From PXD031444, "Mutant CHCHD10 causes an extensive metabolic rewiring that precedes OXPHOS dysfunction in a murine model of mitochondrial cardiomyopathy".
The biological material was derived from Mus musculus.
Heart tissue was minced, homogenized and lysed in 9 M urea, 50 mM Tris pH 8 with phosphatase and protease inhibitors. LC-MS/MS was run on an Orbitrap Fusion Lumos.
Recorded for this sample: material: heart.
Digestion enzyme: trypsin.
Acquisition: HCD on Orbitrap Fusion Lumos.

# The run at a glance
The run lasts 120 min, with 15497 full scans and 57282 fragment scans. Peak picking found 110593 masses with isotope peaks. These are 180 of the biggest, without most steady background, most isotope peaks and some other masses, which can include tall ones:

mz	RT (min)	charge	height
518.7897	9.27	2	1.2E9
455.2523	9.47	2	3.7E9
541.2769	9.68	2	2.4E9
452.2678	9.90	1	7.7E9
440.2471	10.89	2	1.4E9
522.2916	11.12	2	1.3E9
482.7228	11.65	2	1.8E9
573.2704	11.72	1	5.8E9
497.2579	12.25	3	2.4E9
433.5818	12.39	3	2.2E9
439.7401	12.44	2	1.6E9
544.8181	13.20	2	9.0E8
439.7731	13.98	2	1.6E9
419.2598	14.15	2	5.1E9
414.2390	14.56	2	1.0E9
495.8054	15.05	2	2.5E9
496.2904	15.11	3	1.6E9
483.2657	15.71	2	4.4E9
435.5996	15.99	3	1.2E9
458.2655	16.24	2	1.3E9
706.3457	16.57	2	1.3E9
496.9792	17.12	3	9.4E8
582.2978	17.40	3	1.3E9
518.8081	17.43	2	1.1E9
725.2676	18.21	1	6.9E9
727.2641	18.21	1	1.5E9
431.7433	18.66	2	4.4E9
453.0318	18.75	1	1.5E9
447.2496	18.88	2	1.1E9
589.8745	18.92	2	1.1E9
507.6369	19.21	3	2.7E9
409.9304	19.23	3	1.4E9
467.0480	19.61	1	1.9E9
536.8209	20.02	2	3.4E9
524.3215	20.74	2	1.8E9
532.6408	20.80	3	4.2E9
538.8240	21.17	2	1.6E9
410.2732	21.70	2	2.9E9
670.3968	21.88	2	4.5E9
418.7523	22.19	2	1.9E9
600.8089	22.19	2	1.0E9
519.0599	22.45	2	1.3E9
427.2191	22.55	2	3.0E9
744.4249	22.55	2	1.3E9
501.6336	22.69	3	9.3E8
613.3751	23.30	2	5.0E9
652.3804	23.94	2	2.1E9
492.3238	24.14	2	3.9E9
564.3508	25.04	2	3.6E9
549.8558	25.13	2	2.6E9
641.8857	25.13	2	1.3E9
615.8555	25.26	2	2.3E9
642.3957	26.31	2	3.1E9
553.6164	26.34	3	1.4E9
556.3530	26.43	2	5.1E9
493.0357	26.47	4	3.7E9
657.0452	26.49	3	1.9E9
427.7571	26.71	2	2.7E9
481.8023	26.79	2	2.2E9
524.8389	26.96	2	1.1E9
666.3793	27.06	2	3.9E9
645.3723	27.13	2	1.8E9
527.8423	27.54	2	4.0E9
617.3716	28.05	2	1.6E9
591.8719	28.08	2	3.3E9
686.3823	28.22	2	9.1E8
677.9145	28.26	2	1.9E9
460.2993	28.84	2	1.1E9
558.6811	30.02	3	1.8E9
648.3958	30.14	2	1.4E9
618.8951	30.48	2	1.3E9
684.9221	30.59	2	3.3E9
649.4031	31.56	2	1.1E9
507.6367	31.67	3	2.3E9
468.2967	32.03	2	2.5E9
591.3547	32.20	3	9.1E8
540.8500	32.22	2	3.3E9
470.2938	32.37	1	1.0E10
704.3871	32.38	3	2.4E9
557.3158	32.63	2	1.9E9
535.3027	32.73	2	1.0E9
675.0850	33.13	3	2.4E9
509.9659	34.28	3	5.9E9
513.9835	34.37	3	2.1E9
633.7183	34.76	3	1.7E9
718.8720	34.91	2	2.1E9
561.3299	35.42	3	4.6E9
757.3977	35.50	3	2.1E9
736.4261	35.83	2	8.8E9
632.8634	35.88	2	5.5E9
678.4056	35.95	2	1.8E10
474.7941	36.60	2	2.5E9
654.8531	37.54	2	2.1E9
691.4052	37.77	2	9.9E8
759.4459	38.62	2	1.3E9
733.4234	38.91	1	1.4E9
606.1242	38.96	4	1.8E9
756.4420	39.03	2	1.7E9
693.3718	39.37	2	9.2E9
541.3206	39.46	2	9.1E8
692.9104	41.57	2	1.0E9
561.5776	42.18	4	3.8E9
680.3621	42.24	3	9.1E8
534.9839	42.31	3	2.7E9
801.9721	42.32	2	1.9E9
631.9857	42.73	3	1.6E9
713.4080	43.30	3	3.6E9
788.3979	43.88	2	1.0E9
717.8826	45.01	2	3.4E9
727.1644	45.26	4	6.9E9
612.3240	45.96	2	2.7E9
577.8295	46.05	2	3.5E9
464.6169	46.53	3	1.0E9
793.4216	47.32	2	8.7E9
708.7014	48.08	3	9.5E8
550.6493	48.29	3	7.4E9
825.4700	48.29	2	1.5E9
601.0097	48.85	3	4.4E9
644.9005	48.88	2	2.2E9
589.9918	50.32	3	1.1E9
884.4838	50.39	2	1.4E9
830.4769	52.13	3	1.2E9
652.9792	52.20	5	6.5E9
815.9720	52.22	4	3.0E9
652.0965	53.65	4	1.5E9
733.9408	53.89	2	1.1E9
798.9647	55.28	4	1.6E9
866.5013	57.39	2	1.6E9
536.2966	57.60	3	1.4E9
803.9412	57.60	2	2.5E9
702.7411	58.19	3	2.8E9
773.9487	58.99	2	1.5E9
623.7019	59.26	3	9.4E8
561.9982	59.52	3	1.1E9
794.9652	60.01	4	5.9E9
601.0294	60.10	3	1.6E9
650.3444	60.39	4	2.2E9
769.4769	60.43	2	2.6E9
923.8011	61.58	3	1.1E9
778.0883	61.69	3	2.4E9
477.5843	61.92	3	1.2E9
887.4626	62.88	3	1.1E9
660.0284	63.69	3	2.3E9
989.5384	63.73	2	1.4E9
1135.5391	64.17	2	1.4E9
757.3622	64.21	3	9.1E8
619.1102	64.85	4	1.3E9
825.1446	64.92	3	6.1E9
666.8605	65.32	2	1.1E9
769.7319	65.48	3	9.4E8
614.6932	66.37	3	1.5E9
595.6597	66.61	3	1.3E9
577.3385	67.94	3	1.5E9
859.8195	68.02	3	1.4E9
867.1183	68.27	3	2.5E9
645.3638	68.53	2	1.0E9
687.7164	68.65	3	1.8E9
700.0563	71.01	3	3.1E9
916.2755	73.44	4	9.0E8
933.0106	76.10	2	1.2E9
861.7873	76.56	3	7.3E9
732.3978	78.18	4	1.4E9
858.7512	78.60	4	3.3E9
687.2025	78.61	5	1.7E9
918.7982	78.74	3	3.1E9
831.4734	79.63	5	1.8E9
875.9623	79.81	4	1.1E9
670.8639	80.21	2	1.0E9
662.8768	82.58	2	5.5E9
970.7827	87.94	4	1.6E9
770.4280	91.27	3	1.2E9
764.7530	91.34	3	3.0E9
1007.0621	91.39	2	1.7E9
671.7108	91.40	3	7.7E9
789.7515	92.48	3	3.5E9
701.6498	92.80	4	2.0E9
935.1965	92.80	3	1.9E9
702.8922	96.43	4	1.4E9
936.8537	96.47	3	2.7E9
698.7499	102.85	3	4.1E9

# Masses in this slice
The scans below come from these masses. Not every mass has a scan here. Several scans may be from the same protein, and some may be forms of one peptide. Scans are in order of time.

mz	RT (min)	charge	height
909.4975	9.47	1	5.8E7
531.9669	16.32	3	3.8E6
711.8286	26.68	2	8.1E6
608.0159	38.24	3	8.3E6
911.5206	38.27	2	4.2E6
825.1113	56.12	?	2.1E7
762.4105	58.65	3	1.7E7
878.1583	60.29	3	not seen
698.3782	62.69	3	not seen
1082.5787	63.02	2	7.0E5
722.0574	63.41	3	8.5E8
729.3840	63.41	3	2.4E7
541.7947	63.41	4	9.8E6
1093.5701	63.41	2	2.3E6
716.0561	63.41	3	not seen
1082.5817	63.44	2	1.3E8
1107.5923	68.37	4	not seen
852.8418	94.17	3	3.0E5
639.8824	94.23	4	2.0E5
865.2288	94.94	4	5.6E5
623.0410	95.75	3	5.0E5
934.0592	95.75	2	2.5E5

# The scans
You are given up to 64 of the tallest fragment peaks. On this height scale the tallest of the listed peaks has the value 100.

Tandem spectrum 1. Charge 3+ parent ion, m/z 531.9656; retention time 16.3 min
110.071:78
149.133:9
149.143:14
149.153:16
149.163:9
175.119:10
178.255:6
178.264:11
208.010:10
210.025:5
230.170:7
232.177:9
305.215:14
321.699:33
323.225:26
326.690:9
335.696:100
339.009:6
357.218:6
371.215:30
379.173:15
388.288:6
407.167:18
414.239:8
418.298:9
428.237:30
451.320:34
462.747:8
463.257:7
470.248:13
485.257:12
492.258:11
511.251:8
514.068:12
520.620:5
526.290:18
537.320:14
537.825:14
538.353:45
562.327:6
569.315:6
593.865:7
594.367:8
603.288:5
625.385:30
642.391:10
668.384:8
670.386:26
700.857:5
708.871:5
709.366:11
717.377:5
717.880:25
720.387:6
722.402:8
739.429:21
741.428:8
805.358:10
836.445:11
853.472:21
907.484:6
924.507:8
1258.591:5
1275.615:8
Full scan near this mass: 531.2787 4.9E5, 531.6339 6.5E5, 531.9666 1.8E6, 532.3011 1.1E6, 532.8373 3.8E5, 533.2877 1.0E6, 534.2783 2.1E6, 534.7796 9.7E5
Call: (tmtpro)-LDHANNSSK(tmtpro)
Certainty: 99%
Other candidates: -
Fragment assignments:
- 110.071: Imm-H
- 305.215: intact tag
- 326.690: b3-H2O++
- 335.696: b3++
- 371.215: b4++
- 418.298: b1
- 428.237: b5++
- 451.320: y1
- 485.257: b6++
- 526.290: prec-NH3+++
- 538.353: y2
- 625.385: y3
- 642.391: a3
- 670.386: b3
- 722.402: y4-NH3
- 739.429: y4
- 741.428: b4
- 836.445: y5-NH3
- 853.472: y5
- 907.484: y6-NH3
- 924.507: y6

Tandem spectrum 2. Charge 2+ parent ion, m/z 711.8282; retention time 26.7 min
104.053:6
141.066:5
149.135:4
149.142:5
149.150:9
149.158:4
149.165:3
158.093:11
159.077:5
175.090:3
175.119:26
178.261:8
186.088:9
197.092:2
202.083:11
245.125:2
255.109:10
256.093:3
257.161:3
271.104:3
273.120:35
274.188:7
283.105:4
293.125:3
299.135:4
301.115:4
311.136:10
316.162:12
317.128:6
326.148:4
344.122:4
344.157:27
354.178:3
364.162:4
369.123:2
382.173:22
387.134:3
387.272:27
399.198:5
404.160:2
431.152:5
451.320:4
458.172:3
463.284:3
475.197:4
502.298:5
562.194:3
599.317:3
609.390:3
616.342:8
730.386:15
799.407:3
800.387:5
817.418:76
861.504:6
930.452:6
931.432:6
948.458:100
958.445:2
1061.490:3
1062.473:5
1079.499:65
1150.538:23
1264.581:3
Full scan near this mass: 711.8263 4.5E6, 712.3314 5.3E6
Call: ASNAMMSNNDLVR
Certainty: 99%
Other candidates: -
Fragment assignments:
- 104.053: Imm-M
- 141.066: b2-H2O
- 158.093: y1-NH3
- 159.077: b2
- 175.119: y1
- 186.088: internal-NA
- 202.083: internal-SN
- 245.125: a3
- 255.109: b3-H2O
- 256.093: b3-NH3
- 257.161: y2-NH3
- 273.120: b3
- 274.188: y2
- 316.162: a4
- 317.128: internal-NAM
- 326.148: b4-H2O
- 344.122: internal-NND
- 344.157: b4
- 387.272: y3
- 404.160: internal-SNAM
- 431.152: internal-SNND
- 458.172: b5-NH3
- 475.197: b5
- 502.298: y4
- 599.317: y5-NH3
- 616.342: y5
- 730.386: y6
- 799.407: y7-H2O
- 800.387: y7-NH3
- 817.418: y7
- 930.452: y8-H2O
- 931.432: y8-NH3
- 948.458: y8
- 1061.490: y9-H2O
- 1062.473: y9-NH3
- 1079.499: y9
- 1150.538: y10
- 1264.581: y11

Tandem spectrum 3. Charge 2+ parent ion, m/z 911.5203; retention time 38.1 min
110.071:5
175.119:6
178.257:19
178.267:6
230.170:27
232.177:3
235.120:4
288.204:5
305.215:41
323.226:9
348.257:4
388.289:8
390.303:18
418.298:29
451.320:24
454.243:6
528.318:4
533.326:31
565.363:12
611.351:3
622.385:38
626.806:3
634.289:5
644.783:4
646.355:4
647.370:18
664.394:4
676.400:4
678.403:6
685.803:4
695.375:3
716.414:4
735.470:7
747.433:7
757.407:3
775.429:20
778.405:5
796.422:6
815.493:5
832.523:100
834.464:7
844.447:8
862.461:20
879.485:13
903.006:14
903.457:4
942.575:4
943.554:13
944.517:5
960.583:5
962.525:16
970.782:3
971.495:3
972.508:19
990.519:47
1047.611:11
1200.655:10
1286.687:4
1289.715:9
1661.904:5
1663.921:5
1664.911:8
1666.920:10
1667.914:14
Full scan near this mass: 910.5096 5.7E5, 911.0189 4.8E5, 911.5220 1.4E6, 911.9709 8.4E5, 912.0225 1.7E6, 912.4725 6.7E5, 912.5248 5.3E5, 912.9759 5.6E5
Call: (tmtpro)-IDNQSQPLGNK(tmtpro)
Certainty: 99%
Other candidates: -
Fragment assignments:
- 305.215: intact tag
- 390.303: a1
- 418.298: b1
- 451.320: y1
- 533.326: b2
- 565.363: y2
- 622.385: y3
- 647.370: b3
- 735.470: y4
- 747.433: a4
- 775.429: b4
- 815.493: y5-NH3
- 832.523: y5
- 834.464: a5
- 844.447: b5-H2O
- 862.461: b5
- 903.006: prec-NH3++
- 943.554: y6-NH3
- 960.583: y6
- 962.525: a6
- 972.508: b6-H2O
- 990.519: b6
- 1047.611: y7
- 1200.655: b8
- 1289.715: y9

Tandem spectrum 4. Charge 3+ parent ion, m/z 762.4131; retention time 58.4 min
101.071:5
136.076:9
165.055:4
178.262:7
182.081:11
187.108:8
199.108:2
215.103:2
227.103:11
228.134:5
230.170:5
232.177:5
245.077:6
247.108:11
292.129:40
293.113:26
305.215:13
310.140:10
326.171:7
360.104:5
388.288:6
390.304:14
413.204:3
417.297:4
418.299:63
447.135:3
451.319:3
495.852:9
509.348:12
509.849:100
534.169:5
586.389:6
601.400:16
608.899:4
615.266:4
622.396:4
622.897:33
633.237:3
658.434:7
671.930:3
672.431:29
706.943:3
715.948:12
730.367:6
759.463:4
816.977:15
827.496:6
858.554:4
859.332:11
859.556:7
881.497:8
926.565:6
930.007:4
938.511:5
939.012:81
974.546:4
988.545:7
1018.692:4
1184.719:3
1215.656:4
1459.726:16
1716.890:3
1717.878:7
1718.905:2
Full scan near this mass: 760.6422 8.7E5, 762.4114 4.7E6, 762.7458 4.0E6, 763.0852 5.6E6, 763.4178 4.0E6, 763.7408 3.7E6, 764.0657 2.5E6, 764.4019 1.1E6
Call: (tmtpro)-LPAK(tmtpro)PEVSSDEDVQY
Certainty: 99%
Other candidates: -
Fragment assignments:
- 101.071: Imm-Q
- 136.076: Imm-Y
- 182.081: y1
- 187.108: internal-VS
- 199.108: internal-PE-CO
- 215.103: internal-DV
- 227.103: internal-PE
- 228.134: internal-VQ
- 245.077: internal-DE
- 292.129: y2-H2O
- 293.113: y2-NH3
- 305.215: intact tag
- 310.140: y2
- 326.171: internal-PEV
- 360.104: internal-DED
- 390.304: a1
- 413.204: internal-PEVS
- 418.299: b1
- 447.135: internal-SDED
- 509.849: b4++
- 586.389: b3
- 601.400: internal-PAK(tmtpro)
- 615.266: internal-PEVSSD
- 622.897: b6++
- 672.431: b7++
- 706.943: b8-H2O++
- 715.948: b8++
- 759.463: b9++
- 816.977: b10++
- 827.496: internal-PAK(tmtpro)PE
- 881.497: b11++
- 926.565: internal-PAK(tmtpro)PEV
- 930.007: b12-H2O++
- 939.012: b12++
- 988.545: b13++
- 1018.692: b4

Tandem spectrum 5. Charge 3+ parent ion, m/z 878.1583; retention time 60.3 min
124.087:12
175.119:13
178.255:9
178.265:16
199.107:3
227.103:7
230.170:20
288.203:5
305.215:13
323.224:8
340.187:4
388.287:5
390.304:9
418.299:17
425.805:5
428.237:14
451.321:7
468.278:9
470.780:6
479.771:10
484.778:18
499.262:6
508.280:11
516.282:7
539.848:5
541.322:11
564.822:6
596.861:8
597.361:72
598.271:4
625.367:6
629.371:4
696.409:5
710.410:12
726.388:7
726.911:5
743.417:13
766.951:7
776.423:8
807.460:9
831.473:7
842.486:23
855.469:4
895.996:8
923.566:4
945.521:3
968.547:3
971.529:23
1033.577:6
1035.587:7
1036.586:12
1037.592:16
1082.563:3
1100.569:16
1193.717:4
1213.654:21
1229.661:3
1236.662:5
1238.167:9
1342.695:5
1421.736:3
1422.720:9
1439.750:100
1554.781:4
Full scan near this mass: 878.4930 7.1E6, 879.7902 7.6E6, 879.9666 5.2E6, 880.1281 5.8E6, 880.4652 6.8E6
Call: (tmtpro)-IK(tmtpro)NNDPELEEVNLNNIR
Certainty: 99%
Other candidates: -
Fragment assignments:
- 175.119: y1
- 199.107: internal-PE-CO
- 227.103: internal-PE
- 288.203: y2
- 305.215: intact tag
- 340.187: internal-PEL
- 390.304: a1
- 418.299: b1
- 425.805: b2++
- 499.262: y4-NH3
- 539.848: b4++
- 597.361: b5++
- 598.271: internal-PELEE
- 629.371: y5
- 710.410: b7++
- 726.388: y6-NH3
- 743.417: y6
- 766.951: b8++
- 776.423: internal-K(tmtpro)NND
- 831.473: b9++
- 842.486: y7
- 895.996: b10++
- 945.521: b11++
- 971.529: y8
- 1082.563: y9-H2O
- 1100.569: y9
- 1193.717: b5
- 1213.654: y10
- 1342.695: y11
- 1421.736: y12-H2O
- 1422.720: y12-NH3
- 1439.750: y12
- 1554.781: y13

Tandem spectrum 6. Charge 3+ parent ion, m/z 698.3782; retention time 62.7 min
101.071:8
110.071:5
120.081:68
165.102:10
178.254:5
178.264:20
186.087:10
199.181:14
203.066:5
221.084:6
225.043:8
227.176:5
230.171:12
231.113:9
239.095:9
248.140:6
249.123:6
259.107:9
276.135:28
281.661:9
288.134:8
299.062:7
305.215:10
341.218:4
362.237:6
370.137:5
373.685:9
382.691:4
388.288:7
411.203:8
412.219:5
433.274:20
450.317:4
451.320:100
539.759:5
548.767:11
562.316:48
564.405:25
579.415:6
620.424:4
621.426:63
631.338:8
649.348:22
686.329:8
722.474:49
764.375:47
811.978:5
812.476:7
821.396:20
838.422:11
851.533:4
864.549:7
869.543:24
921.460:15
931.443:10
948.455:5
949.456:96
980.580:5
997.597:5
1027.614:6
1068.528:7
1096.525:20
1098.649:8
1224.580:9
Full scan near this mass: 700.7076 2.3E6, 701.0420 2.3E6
Call: (tmtpro)-GAESDGQFQFTGIK(tmtpro)
Certainty: 99%
Other candidates: -
Fragment assignments:
- 101.071: Imm-Q
- 120.081: Imm-F
- 186.087: internal-GQ
- 203.066: internal-SD
- 231.113: internal-FT-H2O
- 248.140: internal-QF-CO
- 249.123: internal-FT
- 276.135: internal-QF
- 305.215: intact tag
- 362.237: b1
- 433.274: b2
- 451.320: y1
- 562.316: b3
- 564.405: y2
- 621.426: y3
- 631.338: b4-H2O
- 649.348: b4
- 722.474: y4
- 764.375: b5
- 821.396: b6
- 851.533: y5-H2O
- 869.543: y5
- 921.460: a7
- 931.443: b7-H2O
- 949.456: b7
- 980.580: y6-NH3
- 997.597: y6
- 1068.528: a8
- 1096.525: b8
- 1224.580: b9

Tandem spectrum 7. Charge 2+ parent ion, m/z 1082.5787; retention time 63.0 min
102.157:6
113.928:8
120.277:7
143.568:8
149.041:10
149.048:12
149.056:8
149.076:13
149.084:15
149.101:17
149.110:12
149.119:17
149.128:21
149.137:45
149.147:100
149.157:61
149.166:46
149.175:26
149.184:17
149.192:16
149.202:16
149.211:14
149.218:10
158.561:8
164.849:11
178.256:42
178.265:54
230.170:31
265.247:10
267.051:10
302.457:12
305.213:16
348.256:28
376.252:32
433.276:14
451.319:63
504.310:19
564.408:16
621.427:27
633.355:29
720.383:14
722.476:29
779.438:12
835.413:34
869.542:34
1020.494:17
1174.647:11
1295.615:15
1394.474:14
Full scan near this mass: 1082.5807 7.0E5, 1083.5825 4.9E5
Compared with scan 6, the neutral mass is about 71.03 Da heavier. Shared peaks include scan 6's y1, y2, y3, y4 and y5. Shifted by that mass: scan 6's b1 to 433.276 (b2 here), b2 to 504.310 (b3 here), b3 to 633.355 (b4 here), b4 to 720.383 (b5 here), b5 to 835.413 (b6 here).
Call: (tmtpro)-AGAESDGQFQFTGIK(tmtpro)
Certainty: 99%
Other candidates: -
Fragment assignments:
- 305.213: intact tag
- 348.256: a1
- 376.252: b1
- 433.276: b2
- 451.319: y1
- 504.310: b3
- 564.408: y2
- 621.427: y3
- 633.355: b4
- 720.383: b5
- 722.476: y4
- 835.413: b6
- 869.542: y5
- 1020.494: b8
- 1295.615: b10

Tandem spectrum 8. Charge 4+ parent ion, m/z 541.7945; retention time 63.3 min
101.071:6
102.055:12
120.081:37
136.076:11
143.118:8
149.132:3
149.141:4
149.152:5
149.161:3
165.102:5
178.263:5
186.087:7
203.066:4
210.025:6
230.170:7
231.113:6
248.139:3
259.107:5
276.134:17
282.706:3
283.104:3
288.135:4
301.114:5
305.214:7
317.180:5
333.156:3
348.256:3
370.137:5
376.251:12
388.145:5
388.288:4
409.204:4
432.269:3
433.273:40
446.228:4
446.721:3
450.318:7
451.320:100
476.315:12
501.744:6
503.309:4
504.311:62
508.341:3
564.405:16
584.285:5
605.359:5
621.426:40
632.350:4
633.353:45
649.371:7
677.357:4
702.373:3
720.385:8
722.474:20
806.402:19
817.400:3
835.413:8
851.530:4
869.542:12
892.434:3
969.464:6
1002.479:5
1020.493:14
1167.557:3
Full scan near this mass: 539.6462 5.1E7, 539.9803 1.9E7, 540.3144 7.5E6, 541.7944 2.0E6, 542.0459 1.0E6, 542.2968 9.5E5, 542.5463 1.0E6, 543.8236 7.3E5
The same neutral mass as scan 7, at another charge and at about the same time. Recurring here: scan 7's b5, b6, b8, y1, y2, y3, y4 and y5.
Call: (tmtpro)-AGAESDGQFQFTGIK(tmtpro)
Certainty: 99%
Other candidates: -
Fragment assignments:
- 101.071: Imm-Q
- 102.055: Imm-E
- 120.081: Imm-F
- 186.087: internal-GQ
- 203.066: internal-SD
- 248.139: internal-QF-CO
- 276.134: internal-QF
- 282.706: y2++
- 301.114: internal-DGQ
- 305.214: intact tag
- 333.156: internal-GQF
- 348.256: a1
- 376.251: b1
- 388.145: internal-SDGQ
- 433.273: b2
- 451.320: y1
- 476.315: a3
- 504.311: b3
- 564.405: y2
- 605.359: a4
- 621.426: y3
- 633.353: b4
- 702.373: b5-H2O
- 720.385: b5
- 722.474: y4
- 817.400: b6-H2O
- 835.413: b6
- 851.530: y5-H2O
- 869.542: y5
- 892.434: b7
- 1002.479: b8-H2O
- 1020.493: b8
- 1167.557: b9

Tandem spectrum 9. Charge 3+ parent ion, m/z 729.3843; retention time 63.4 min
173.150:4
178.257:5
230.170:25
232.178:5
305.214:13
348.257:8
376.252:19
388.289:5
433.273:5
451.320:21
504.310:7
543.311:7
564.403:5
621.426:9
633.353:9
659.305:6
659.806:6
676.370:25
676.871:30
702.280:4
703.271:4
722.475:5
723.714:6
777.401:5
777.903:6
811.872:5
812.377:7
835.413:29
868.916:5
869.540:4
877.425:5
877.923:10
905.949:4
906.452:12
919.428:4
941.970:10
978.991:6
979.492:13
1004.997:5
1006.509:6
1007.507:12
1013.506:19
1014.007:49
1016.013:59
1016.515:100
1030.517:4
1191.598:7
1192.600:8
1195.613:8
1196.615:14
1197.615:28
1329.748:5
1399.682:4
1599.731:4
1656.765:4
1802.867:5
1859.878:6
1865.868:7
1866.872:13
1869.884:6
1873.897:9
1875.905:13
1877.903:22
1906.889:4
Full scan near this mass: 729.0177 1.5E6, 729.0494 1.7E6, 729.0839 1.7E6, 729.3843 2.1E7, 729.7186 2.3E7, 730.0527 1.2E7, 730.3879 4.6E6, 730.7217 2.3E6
Compared with scan 8, the neutral mass is about 21.98 Da heavier. The peaks in common include that scan's b2, b3, b4, y1, y2, y3, y4 and y5.
Call: (tmtpro)-AGAESDGQFQFTGIK(tmtpro) and a sodium ion in place of a proton (+21.982 Da), position not fixed by the fragments
Certainty: 90%
Other candidates: -
Fragment assignments:
- 305.214: intact tag
- 348.257: a1
- 376.252: b1
- 433.273: b2
- 451.320: y1
- 504.310: b3
- 564.403: y2
- 621.426: y3
- 633.353: b4
- 722.475: y4
- 723.714: prec-NH3+++
- 777.401: y11++
- 777.903: y11++ iso1
- 869.540: y5
- 905.949: y14++
- 1329.748: y9

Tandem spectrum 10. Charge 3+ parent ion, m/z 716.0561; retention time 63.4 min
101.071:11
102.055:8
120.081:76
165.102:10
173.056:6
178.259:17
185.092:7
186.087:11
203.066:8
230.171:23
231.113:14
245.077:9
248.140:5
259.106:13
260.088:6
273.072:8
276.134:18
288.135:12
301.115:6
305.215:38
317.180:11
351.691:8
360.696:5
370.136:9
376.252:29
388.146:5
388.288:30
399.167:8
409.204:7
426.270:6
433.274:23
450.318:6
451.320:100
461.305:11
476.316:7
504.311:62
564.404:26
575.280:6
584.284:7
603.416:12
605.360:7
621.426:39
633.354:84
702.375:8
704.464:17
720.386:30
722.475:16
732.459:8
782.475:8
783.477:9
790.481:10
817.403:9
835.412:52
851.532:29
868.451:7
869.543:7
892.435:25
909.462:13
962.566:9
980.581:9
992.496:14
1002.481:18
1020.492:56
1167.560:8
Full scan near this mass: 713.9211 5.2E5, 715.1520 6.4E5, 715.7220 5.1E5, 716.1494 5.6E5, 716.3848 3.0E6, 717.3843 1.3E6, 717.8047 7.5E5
Call: unassigned

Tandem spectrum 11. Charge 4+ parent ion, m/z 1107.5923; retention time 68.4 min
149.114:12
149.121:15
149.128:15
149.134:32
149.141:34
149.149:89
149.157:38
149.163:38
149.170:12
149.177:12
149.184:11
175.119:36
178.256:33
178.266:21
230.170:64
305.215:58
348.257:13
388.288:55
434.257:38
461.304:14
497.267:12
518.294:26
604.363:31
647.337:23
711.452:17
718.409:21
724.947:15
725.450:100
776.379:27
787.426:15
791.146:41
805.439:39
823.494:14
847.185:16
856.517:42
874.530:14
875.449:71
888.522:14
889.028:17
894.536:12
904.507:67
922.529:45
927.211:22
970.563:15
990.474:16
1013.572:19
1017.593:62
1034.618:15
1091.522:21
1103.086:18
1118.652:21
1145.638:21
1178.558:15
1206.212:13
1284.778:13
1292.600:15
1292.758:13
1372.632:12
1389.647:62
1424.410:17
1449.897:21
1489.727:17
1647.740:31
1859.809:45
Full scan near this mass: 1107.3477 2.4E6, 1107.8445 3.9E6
Call: (tmtpro)-EGLNSVIK(tmtpro)PTQ(deam)YK(tmtpro)PVPDEEPNSTDVEETLER
Certainty: 70%
Other candidates: (tmtpro)-EGLNSVIK(tmtpro)PTQYK(tmtpro)PVPDEEPNSTDVEETLER picked at isotope +1, probability 25%
Fragment assignments under the best match:
- 175.119: y1
- 305.215: intact tag
- 434.257: b1
- 518.294: y4
- 604.363: b3
- 647.337: y5
- 718.409: b4
- 725.450: b8++
- 776.379: y6
- 787.426: b5-H2O
- 805.439: b5
- 875.449: y7
- 889.028: b11++
- 904.507: b6
- 970.563: b12++
- 990.474: y8
- 1013.572: b19+++
- 1017.593: b7
- 1091.522: y9
- 1103.086: prec-H2O++++
- 1178.558: y10
- 1284.778: b15++
- 1292.600: y11
- 1372.632: y12-NH3
- 1389.647: y12
- 1449.897: b8
- 1489.727: y23++
- 1647.740: y14
- 1859.809: y16

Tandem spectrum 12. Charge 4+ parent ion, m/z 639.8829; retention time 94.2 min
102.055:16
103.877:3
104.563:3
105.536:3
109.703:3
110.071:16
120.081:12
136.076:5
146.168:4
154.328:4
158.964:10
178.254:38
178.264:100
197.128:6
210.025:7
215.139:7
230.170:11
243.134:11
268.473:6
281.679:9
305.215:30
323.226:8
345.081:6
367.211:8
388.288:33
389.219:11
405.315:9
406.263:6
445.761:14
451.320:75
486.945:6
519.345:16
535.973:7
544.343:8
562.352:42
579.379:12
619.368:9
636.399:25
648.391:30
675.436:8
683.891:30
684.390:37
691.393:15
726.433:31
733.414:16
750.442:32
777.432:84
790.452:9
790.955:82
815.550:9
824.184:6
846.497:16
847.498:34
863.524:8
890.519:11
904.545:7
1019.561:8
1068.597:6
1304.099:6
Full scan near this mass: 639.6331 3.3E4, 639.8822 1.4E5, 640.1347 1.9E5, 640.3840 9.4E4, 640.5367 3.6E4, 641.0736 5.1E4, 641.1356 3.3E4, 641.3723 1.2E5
Call: (tmtpro)-TIEELEK(tmtpro)ELLNGQK(tmtpro)
Certainty: 99%
Other candidates: -
Fragment assignments:
- 102.055: Imm-E
- 215.139: internal-IE-CO
- 243.134: internal-IE
- 281.679: y2-NH3++
- 305.215: intact tag
- 367.211: y4-NH3++
- 406.263: b1
- 451.320: y1
- 519.345: b2
- 562.352: y2-NH3
- 579.379: y2
- 619.368: y3-NH3
- 636.399: y3
- 648.391: b3
- 675.436: internal-LEK(tmtpro)
- 691.393: internal-EK(tmtpro)E
- 726.433: b7++
- 733.414: y4-NH3
- 750.442: y4
- 777.432: b4
- 790.955: b8++
- 846.497: y5-NH3
- 847.498: b9++
- 863.524: y5
- 890.519: b5
- 1019.561: b6

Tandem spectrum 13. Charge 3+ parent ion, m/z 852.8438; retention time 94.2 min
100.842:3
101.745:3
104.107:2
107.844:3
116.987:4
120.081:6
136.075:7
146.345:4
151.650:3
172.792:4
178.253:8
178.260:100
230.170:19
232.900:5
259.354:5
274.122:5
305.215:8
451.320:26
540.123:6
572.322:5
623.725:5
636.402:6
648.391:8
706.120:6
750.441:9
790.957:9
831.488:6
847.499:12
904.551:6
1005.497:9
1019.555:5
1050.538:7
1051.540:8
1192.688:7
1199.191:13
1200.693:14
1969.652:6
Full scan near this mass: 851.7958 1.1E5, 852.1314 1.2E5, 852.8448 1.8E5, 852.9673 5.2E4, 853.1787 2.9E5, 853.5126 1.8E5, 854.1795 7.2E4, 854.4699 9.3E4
Same neutral mass as scan 12, in a different charge state and at about the same time. Shared peaks include that scan's b3, b6, b8++, b9++, y1, y3 and y4.
Call: (tmtpro)-TIEELEK(tmtpro)ELLNGQK(tmtpro)
Certainty: 99%
Other candidates: -
Fragment assignments:
- 305.215: intact tag
- 451.320: y1
- 636.402: y3
- 648.391: b3
- 750.441: y4
- 790.957: b8++
- 847.499: b9++
- 1019.555: b6

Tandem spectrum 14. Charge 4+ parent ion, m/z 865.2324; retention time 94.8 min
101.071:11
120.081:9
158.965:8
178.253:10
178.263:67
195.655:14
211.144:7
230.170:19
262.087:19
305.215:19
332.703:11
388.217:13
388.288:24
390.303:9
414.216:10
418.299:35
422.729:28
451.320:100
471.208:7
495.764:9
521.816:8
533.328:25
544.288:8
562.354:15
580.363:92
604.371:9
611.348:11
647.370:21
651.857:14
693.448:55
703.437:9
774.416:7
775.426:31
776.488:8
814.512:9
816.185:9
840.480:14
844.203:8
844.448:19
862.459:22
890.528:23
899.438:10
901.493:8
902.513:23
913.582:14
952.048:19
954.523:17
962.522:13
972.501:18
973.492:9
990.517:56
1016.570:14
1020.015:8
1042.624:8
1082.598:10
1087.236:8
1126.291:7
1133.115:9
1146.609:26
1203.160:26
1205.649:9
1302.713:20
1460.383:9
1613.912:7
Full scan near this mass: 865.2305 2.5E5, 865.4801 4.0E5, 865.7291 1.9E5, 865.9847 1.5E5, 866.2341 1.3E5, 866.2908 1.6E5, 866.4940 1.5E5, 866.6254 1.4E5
Against scan 3, this peptide measures about 1635.87 Da heavier. Shared peaks include scan 3's b1, b2, b3, b4, b5, b6 and y1.
Call: (tmtpro)-IDNQSQPLGNK(tmtpro)VEMEIVNM(ox)LEK(tmtpro)
Certainty: 99%
Other candidates: -
Fragment assignments:
- 101.071: Imm-Q
- 211.144: internal-PL
- 262.087: internal-NM(ox)
- 305.215: intact tag
- 390.303: a1
- 418.299: b1
- 451.320: y1
- 533.328: b2
- 562.354: y2-H2O
- 580.363: y2
- 604.371: internal-GNK(tmtpro)
- 647.370: b3
- 693.448: y3
- 775.426: b4
- 776.488: y4-CH4SO
- 814.512: internal-PLGNK(tmtpro)
- 840.480: y4
- 844.448: b5-H2O
- 862.459: b5
- 890.528: y5-CH4SO
- 902.513: b11++
- 913.582: internal-PLGNK(tmtpro)V
- 952.048: b12++
- 954.523: y5
- 962.522: a6
- 972.501: b6-H2O
- 973.492: b6-NH3
- 990.517: b6
- 1016.570: b13++
- 1146.609: b15++
- 1203.160: b16++

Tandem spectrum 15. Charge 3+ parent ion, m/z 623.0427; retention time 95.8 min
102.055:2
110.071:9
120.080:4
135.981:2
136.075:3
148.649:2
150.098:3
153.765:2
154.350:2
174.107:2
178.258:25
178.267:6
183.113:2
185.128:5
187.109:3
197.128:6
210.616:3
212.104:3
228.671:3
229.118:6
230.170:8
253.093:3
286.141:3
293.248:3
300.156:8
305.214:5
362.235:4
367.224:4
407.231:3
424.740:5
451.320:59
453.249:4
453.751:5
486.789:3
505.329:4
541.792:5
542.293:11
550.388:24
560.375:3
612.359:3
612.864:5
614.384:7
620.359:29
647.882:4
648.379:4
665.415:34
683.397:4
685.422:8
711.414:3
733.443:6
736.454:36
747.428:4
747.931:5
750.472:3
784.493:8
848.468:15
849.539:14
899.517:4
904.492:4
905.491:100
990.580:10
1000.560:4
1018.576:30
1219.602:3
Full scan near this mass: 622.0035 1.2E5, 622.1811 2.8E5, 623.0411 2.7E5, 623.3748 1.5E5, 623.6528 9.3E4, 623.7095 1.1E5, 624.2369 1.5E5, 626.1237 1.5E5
Call: (tmtpro)-SLDLDGIIADVK(tmtpro)
Certainty: 99%
Other candidates: -
Fragment assignments:
- 185.128: internal-IA
- 229.118: internal-LD
- 286.141: internal-LDG
- 300.156: internal-IAD
- 305.214: intact tag
- 451.320: y1
- 505.329: b2
- 550.388: y2
- 620.359: b3
- 665.415: y3
- 733.443: b4
- 736.454: y4
- 848.468: b5
- 849.539: y5
- 905.491: b6
- 990.580: a7
- 1000.560: b7-H2O
- 1018.576: b7

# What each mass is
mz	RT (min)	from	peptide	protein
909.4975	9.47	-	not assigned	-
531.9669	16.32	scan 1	(tmtpro)-LDHANNSSK(tmtpro)	Hadha
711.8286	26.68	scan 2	ASNAMMSNNDLVR	Tmod1
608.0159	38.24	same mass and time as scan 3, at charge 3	(tmtpro)-IDNQSQPLGNK(tmtpro)	Tmod1
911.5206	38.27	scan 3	(tmtpro)-IDNQSQPLGNK(tmtpro)	Tmod1
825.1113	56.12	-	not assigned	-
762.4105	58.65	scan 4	(tmtpro)-LPAK(tmtpro)PEVSSDEDVQY	Hadha
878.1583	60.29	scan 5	(tmtpro)-IK(tmtpro)NNDPELEEVNLNNIR	Tmod1
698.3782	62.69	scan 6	(tmtpro)-GAESDGQFQFTGIK(tmtpro)	Atp5mk
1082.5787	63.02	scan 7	(tmtpro)-AGAESDGQFQFTGIK(tmtpro)	Atp5mk
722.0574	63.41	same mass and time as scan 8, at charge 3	(tmtpro)-AGAESDGQFQFTGIK(tmtpro)	Atp5mk
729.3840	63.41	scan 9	(tmtpro)-AGAESDGQFQFTGIK(tmtpro) plus a sodium ion in place of a proton (+21.982 Da), site not determined	Atp5mk
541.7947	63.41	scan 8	(tmtpro)-AGAESDGQFQFTGIK(tmtpro)	Atp5mk
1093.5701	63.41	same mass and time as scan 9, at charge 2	(tmtpro)-AGAESDGQFQFTGIK(tmtpro) plus a sodium ion in place of a proton (+21.982 Da), site not determined	Atp5mk
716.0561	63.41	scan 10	not assigned	-
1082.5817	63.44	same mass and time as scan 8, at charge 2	(tmtpro)-AGAESDGQFQFTGIK(tmtpro)	Atp5mk
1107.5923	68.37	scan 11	(tmtpro)-EGLNSVIK(tmtpro)PTQ(deam)YK(tmtpro)PVPDEEPNSTDVEETLER (uncertain)	Tmod1
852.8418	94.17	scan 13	(tmtpro)-TIEELEK(tmtpro)ELLNGQK(tmtpro)	Gpd1l
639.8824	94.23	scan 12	(tmtpro)-TIEELEK(tmtpro)ELLNGQK(tmtpro)	Gpd1l
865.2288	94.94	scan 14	(tmtpro)-IDNQSQPLGNK(tmtpro)VEMEIVNM(ox)LEK(tmtpro)	Tmod1
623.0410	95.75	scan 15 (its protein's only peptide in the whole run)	(tmtpro)-SLDLDGIIADVK(tmtpro)	Krt7 (or a close relative) (rests on one peptide)
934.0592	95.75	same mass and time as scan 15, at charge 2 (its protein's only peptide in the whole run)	(tmtpro)-SLDLDGIIADVK(tmtpro)	Krt7 (or a close relative) (rests on one peptide)

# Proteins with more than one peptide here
- Scans 1 and 4: 2 peptides of Trifunctional enzyme subunit alpha, mitochondrial (Hadha, Q8BMS1). These scans cover residues 661-675 and 751-759 of its 763 residues.
- Scans 2, 3, 5, 11 and 14: 5 peptides of Tropomodulin-1 (Tmod1, P49813). These scans cover residues 159-206, 287-308 and 328-340 of its 359 residues.
- Scans 6, 7, 8 and 9: 2 peptides of ATP synthase F(0) complex subunit k, mitochondrial (Atp5mk, Q78IK2). These scans cover residues 2-16 of its 58 residues.